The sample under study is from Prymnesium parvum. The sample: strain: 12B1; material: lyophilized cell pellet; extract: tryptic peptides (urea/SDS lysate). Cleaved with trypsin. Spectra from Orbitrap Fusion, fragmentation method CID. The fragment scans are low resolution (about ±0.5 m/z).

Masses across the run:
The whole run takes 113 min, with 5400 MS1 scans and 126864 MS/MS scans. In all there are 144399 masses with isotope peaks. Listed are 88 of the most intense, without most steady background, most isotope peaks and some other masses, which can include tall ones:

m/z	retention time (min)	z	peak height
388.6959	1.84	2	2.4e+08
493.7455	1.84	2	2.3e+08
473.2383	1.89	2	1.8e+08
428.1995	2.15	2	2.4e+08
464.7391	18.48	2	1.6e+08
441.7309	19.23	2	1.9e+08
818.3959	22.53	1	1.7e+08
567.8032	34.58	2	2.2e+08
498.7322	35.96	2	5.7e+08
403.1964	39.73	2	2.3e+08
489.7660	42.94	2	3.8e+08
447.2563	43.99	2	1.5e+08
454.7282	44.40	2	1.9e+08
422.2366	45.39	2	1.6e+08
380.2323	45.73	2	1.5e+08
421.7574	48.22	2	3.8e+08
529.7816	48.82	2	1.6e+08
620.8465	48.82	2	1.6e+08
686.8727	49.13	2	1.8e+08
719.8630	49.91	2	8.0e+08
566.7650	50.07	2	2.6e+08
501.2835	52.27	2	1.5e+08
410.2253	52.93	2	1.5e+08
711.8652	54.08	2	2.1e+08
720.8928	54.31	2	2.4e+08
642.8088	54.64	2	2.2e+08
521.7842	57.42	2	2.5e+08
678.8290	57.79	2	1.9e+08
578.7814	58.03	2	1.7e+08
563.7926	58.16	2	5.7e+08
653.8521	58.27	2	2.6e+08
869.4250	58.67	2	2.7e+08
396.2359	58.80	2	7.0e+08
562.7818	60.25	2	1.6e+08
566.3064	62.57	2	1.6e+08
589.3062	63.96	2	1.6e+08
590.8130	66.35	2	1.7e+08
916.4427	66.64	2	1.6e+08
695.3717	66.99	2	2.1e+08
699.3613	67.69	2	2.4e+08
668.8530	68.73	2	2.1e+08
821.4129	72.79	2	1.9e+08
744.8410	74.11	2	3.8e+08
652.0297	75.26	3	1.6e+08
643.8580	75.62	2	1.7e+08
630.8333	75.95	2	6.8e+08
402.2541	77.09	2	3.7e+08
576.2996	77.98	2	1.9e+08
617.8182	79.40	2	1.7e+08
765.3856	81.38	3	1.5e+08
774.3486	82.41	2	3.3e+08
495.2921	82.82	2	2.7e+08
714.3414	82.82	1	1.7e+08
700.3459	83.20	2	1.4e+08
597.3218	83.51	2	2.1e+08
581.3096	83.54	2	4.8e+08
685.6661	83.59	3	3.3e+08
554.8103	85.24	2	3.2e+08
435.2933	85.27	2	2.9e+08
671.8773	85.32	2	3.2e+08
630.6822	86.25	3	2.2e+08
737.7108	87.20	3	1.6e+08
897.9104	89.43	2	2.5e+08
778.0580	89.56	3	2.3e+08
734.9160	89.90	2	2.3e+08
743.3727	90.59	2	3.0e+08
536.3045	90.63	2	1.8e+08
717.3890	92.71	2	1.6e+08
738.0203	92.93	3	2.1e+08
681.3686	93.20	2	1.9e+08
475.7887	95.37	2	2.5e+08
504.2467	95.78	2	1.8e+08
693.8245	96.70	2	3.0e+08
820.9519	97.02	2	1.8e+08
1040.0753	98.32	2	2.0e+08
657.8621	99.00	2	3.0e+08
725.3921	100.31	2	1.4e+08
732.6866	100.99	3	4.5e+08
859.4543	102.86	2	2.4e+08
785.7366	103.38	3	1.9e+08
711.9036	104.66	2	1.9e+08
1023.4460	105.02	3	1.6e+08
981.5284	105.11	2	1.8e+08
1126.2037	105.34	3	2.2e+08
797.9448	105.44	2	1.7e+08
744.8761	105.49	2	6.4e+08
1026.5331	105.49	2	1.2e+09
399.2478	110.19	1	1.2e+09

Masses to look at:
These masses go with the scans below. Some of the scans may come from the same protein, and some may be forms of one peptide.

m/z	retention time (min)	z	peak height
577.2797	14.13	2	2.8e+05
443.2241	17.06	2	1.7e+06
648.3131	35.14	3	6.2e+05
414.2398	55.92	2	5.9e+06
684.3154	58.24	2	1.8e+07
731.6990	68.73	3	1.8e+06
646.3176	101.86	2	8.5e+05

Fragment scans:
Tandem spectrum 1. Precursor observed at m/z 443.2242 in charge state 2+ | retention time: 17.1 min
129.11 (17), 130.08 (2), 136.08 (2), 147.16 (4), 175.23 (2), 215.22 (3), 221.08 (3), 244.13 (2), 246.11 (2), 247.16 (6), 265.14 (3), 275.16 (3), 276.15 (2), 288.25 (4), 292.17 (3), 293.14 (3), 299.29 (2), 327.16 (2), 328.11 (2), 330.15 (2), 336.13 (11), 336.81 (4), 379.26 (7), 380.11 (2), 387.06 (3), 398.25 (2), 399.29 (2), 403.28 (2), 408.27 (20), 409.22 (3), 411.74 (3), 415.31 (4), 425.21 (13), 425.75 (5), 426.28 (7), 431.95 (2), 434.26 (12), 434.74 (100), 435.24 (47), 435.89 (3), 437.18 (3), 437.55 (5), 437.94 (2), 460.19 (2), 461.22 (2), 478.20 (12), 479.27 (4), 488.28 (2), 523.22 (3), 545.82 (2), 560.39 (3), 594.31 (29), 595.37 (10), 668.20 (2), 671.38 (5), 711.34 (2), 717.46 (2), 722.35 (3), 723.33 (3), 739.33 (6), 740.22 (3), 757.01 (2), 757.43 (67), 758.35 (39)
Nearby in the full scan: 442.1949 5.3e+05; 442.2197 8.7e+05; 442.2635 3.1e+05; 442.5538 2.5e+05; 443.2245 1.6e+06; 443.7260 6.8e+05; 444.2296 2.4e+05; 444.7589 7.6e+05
Likeliest peptide: KYADNFK
ID confidence: 99%
Labelled peaks: 757.43 -> y6, 758.35 -> y6 iso1, 594.31 -> y5, 408.27 -> y3, 129.11 -> y1-H2O, 478.20 -> b4, 434.26 -> p-H2O++, 595.37 -> y5 iso1, 379.26 -> y6++, 479.27 -> b4 iso1, 147.16 -> y1, 409.22 -> y3 iso1, 275.16 -> b2-NH3, 523.22 -> y4, 292.17 -> b2, 722.35 -> b6-NH3

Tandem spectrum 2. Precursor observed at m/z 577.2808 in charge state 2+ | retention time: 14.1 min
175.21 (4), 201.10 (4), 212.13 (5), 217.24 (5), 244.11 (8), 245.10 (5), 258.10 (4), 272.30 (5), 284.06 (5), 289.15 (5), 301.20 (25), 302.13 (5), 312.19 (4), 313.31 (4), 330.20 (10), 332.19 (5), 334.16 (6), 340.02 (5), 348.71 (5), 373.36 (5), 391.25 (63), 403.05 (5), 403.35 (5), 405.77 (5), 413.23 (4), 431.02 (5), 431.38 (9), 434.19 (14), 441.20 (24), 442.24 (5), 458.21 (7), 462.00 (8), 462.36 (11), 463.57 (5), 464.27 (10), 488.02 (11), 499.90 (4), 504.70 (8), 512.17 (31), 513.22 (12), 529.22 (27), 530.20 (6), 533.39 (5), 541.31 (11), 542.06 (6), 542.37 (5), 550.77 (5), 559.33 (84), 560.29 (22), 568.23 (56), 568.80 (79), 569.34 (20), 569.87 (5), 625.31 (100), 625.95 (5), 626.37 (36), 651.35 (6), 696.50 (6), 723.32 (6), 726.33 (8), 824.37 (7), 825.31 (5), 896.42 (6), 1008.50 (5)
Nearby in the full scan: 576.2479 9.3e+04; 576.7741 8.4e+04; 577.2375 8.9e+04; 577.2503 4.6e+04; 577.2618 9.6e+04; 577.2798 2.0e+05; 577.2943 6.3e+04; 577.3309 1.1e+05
Likeliest peptide: QEEAAPPQQR
ID confidence: 98%
Labelled peaks: 625.31 -> y5, 568.23 -> p-H2O++, 512.17 -> b5-NH3, 529.22 -> b5, 441.20 -> b4-NH3, 513.22 -> b5-NH3 iso1, 431.38 -> y3, 458.21 -> b4, 696.50 -> y6, 530.20 -> b5 iso1, 896.42 -> y8, 723.32 -> b7, 442.24 -> b4-NH3 iso1, 1008.50 -> y9-NH3, 413.23 -> y3-H2O, 258.10 -> b2, 175.21 -> y1

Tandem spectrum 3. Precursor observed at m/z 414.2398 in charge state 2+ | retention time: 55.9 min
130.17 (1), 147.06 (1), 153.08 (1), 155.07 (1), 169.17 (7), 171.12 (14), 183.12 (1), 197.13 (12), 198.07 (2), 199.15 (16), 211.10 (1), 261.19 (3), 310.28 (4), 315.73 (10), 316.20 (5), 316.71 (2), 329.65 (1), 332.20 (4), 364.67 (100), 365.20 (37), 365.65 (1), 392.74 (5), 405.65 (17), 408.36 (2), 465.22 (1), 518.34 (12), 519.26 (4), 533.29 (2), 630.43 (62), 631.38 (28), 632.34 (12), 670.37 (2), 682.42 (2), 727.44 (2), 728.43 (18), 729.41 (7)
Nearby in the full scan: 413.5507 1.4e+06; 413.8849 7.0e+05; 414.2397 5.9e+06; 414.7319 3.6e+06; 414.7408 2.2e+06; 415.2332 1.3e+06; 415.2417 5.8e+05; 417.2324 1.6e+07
Likeliest peptide: VPIWAGGK
ID confidence: 99%
Labelled peaks: 364.67 -> y7++, 631.38 -> y6, 728.43 -> y7, 518.34 -> y5, 197.13 -> b2, 632.34 -> y6 iso1, 169.17 -> a2, 729.41 -> y7 iso1, 316.20 -> y6++, 310.28 -> b3, 519.26 -> y5 iso1, 332.20 -> y4, 261.19 -> y3

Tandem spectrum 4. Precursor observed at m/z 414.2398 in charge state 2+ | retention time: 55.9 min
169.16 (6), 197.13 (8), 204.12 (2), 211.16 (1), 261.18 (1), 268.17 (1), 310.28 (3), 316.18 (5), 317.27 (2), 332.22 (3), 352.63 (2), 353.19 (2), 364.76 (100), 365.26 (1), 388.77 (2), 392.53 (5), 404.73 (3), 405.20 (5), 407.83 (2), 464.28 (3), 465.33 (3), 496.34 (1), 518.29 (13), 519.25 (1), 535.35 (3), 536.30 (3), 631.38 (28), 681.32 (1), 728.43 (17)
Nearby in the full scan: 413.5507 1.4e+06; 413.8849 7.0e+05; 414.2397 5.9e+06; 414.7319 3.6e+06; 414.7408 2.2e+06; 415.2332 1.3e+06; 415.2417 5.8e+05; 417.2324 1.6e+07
Same precursor as scan 3 and at about the same time. Recurring here: that scan's b3, y3, y4, y5, y6, y6++, y7 and y7++.
Likeliest peptide: VPIWAGGK
ID confidence: 99%
Labelled peaks: 364.76 -> y7++, 631.38 -> y6, 728.43 -> y7, 518.29 -> y5, 197.13 -> b2, 169.16 -> a2, 316.18 -> y6++, 332.22 -> y4, 310.28 -> b3, 204.12 -> y2, 496.34 -> b4, 519.25 -> y5 iso1, 261.18 -> y3, 681.32 -> b7

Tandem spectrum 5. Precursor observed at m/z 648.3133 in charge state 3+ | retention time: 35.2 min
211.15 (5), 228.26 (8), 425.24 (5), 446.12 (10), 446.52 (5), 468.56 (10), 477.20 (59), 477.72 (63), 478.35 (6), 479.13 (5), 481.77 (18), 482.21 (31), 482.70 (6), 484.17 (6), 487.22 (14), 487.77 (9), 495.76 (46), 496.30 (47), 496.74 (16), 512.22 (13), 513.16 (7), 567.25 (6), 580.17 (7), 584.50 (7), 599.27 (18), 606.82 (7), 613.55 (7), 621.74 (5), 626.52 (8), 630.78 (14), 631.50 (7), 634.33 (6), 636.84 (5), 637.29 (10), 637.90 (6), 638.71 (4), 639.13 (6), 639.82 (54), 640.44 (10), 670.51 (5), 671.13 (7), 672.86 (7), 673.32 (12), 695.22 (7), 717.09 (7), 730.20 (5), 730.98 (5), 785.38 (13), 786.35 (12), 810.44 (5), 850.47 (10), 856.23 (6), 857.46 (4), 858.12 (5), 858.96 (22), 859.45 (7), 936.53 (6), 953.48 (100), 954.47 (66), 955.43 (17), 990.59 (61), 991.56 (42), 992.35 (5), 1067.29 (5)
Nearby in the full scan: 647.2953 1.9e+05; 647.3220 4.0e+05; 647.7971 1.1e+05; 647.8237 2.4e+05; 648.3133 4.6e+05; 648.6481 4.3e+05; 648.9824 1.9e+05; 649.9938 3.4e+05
Likeliest peptide: VQQQAAHQVPADASSYSR
ID confidence: 99%
Labelled peaks: 953.48 -> y9, 954.47 -> y9 iso1, 477.72 -> y9++, 990.59 -> b9, 495.76 -> b9++, 991.56 -> b9 iso1, 599.27 -> y5, 512.22 -> y4, 785.38 -> y7, 673.32 -> b13++, 446.12 -> b8++, 637.29 -> b12++, 228.26 -> b2, 425.24 -> y3, 211.15 -> b2-NH3

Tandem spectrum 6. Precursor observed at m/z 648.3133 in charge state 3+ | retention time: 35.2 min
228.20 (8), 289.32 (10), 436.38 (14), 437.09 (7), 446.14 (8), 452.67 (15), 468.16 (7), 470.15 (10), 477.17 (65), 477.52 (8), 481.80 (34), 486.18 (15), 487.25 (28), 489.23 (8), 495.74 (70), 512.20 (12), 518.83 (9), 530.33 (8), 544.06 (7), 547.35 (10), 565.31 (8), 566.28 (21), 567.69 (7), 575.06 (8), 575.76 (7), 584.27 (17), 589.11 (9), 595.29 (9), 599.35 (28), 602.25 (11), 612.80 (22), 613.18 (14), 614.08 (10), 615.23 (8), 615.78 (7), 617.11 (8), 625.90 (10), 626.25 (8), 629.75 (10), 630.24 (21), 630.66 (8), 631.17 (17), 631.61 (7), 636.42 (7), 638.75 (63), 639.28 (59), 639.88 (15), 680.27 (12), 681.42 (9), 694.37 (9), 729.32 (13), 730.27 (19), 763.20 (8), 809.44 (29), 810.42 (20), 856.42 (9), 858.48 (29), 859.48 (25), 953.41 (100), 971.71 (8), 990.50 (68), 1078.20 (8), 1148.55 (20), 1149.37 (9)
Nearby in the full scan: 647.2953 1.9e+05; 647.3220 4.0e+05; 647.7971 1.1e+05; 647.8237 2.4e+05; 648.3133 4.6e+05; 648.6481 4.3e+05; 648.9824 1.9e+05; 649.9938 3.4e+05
The same precursor as scan 5 and at about the same time. The peaks in common include scan 5's b2, b8++, b9, b9++, y4, y5 and y9.
Likeliest peptide: VQQQAAHQVPADASSYSR
ID confidence: 99%
Labelled peaks: 953.41 -> y9, 495.74 -> b9++, 990.50 -> b9, 477.17 -> y9++, 858.48 -> y16++, 599.35 -> y5, 730.27 -> y14++, 512.20 -> y4, 856.42 -> y8, 446.14 -> b8++, 228.20 -> b2, 763.20 -> b7, 626.25 -> b6, 468.16 -> y9-H2O++

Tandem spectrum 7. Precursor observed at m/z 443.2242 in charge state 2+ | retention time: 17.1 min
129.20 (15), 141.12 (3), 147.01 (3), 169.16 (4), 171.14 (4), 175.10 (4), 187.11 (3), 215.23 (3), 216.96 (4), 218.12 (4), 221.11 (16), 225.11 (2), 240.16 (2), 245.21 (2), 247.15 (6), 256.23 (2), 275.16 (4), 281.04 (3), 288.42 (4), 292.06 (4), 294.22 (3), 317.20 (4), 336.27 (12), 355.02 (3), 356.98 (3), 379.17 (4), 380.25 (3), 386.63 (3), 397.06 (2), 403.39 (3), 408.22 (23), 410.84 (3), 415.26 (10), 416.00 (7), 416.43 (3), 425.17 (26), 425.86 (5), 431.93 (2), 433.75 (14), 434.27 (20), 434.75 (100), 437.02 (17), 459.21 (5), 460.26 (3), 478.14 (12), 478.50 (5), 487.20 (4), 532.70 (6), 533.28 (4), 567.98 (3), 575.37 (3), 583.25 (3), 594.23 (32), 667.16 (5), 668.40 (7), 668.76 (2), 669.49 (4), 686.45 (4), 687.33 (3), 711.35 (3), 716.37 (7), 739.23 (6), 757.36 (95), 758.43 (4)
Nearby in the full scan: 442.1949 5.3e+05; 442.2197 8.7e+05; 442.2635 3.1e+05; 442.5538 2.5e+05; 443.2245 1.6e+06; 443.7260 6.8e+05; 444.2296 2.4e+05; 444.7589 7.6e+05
Same precursor as scan 1 and at about the same time. The peaks in common include that scan's b2, b4, y1, y3, y5 and y6.
Likeliest peptide: KYADNFK
ID confidence: 99%
Labelled peaks: 757.36 -> y6, 594.23 -> y5, 408.22 -> y3, 434.27 -> p-H2O++, 129.20 -> y1-H2O, 478.14 -> b4, 275.16 -> b2-NH3, 758.43 -> y6 iso1, 292.06 -> b2, 294.22 -> y2, 147.01 -> y1, 711.35 -> a6

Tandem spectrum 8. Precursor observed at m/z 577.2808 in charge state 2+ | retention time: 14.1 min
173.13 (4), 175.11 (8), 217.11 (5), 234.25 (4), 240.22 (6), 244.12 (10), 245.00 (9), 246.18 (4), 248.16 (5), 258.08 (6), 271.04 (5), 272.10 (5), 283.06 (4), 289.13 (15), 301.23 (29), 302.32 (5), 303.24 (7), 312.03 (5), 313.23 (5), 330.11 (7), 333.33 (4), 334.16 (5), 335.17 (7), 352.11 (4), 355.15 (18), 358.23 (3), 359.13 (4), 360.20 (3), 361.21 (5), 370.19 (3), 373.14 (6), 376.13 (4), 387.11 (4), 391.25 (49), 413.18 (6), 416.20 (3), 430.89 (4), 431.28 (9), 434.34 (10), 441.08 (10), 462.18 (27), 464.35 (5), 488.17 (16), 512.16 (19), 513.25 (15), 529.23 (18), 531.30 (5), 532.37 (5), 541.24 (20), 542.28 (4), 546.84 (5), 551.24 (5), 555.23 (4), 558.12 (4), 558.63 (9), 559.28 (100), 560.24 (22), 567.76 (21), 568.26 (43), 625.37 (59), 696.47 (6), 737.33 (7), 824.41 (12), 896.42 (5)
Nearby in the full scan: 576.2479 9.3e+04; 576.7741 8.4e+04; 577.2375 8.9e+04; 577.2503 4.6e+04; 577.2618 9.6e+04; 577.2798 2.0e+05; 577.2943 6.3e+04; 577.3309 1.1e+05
The same precursor as scan 2 and at about the same time. Recurring here: scan 2's b2, b5, y1, y3, y5, y6 and y8.
Likeliest peptide: QEEAAPPQQR
ID confidence: 99%
Labelled peaks: 625.37 -> y5, 568.26 -> p-H2O++, 512.16 -> b5-NH3, 529.23 -> b5, 441.08 -> b4-NH3, 431.28 -> y3, 175.11 -> y1, 303.24 -> y2, 413.18 -> y3-H2O, 696.47 -> y6, 240.22 -> b2-H2O, 258.08 -> b2, 896.42 -> y8, 359.13 -> a3, 387.11 -> b3, 370.19 -> b3-NH3

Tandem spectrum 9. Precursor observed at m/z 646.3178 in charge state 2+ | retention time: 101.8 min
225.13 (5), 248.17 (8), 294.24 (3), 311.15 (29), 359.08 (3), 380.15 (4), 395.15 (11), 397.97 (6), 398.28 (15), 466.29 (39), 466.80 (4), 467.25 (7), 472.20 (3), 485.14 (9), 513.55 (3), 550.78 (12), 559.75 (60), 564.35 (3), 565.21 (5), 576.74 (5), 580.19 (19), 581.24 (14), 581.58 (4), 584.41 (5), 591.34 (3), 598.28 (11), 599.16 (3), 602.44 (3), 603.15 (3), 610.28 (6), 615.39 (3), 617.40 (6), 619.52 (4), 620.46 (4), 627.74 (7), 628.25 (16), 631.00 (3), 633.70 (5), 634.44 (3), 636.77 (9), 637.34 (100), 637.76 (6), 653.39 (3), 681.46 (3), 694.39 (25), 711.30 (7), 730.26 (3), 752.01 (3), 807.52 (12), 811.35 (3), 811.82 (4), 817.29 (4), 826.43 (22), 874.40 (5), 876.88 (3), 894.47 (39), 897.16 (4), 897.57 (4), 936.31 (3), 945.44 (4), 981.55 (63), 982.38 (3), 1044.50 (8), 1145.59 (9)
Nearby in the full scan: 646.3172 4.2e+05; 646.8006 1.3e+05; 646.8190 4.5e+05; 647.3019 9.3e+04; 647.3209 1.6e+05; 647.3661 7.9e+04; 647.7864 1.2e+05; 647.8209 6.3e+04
Likeliest peptide: (ac)-MHSSLLDAFTK
ID confidence: 99%
Labelled peaks: 637.34 -> p-H2O++, 981.55 -> y9, 559.75 -> y10++, 466.29 -> y4, 894.47 -> y8, 311.15 -> b2, 694.39 -> y6, 826.43 -> b7, 580.19 -> b5-H2O, 398.28 -> b3, 807.52 -> y7, 550.78 -> y10-H2O++, 598.28 -> b5, 395.15 -> y3, 485.14 -> b4, 1145.59 -> b10, 248.17 -> y2, 1044.50 -> b9, 711.30 -> b6, 897.57 -> b8, 380.15 -> b3-H2O, 982.38 -> y9 iso1, 599.16 -> b5 iso1

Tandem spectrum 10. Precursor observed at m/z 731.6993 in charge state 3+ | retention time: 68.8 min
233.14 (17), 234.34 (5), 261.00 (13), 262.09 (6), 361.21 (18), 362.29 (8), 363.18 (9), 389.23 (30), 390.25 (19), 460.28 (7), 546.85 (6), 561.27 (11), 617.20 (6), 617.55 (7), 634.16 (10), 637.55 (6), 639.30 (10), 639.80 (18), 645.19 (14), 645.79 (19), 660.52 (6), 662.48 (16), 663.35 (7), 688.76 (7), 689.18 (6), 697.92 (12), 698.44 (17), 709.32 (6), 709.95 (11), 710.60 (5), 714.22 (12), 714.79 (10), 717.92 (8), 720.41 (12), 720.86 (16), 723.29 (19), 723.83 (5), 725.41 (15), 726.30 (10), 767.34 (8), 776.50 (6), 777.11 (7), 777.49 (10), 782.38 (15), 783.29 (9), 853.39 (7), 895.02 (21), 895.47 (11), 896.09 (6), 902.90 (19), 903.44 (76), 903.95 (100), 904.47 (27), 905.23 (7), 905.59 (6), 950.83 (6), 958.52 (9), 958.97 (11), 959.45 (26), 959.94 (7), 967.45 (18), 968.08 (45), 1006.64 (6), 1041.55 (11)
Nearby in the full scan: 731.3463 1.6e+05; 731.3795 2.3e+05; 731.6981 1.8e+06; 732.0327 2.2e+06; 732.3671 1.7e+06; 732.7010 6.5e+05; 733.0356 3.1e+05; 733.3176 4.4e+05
Likeliest peptide: IFQPPHGVQNGNQNTTVWR
ID confidence: 99%
Labelled peaks: 903.44 -> y16++, 389.23 -> b3, 904.47 -> y7, 645.79 -> b12++, 361.21 -> y2, 967.45 -> y17++, 233.14 -> a2, 662.48 -> y5, 720.41 -> b6, 561.27 -> y4, 777.49 -> b7, 663.35 -> y5 iso1, 460.28 -> y3, 776.50 -> y6

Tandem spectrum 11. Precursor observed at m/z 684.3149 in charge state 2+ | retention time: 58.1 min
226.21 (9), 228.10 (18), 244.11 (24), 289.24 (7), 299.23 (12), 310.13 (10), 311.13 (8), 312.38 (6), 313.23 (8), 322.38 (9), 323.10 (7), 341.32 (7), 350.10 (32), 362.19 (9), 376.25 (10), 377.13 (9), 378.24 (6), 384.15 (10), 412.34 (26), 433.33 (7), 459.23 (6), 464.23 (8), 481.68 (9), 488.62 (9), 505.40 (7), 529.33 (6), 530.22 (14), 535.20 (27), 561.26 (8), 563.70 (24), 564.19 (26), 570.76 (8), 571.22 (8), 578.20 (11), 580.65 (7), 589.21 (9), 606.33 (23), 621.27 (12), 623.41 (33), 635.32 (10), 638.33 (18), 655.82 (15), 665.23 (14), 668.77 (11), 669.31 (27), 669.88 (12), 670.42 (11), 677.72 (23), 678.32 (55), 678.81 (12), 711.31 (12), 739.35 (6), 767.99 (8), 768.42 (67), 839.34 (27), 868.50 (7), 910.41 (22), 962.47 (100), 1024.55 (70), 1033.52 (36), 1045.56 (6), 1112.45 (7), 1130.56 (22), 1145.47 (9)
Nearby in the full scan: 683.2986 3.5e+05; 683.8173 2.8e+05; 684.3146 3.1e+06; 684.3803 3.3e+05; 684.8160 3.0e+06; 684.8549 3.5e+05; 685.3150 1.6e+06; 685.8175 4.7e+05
Likeliest peptide: no confident match

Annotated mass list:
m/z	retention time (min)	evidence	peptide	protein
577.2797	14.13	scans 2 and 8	QEEAAPPQQR	Uncharacterized protein (A0AB34IN68)
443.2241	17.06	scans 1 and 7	KYADNFK	NADH dehydrogenase [ubiquinone] iron-sulfur protein 4, mitochondrial (A0AB34IIN7)
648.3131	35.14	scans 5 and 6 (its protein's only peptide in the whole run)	VQQQAAHQVPADASSYSR	Uncharacterized protein (A0AB34K1T7) (rests on one peptide)
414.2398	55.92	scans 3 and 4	VPIWAGGK	Uncharacterized protein (A0AB34JKP4)
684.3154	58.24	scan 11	no label	-
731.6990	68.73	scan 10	IFQPPHGVQNGNQNTTVWR	NADH dehydrogenase [ubiquinone] iron-sulfur protein 4, mitochondrial (A0AB34IIN7)
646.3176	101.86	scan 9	(ac)-MHSSLLDAFTK	Uncharacterized protein (A0AB34IN68)

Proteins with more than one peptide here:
- Scans 1, 7 and 10: 2 peptides of NADH dehydrogenase [ubiquinone] iron-sulfur protein 4, mitochondrial (AB1Y20_013435, A0AB34IIN7). These scans cover residues 56-74 and 142-148 of its 168 residues.
- Scans 2, 8 and 9: 2 peptides of Uncharacterized protein (AB1Y20_011039, A0AB34IN68). These scans cover residues 1-11 and 219-228 of its 475 residues.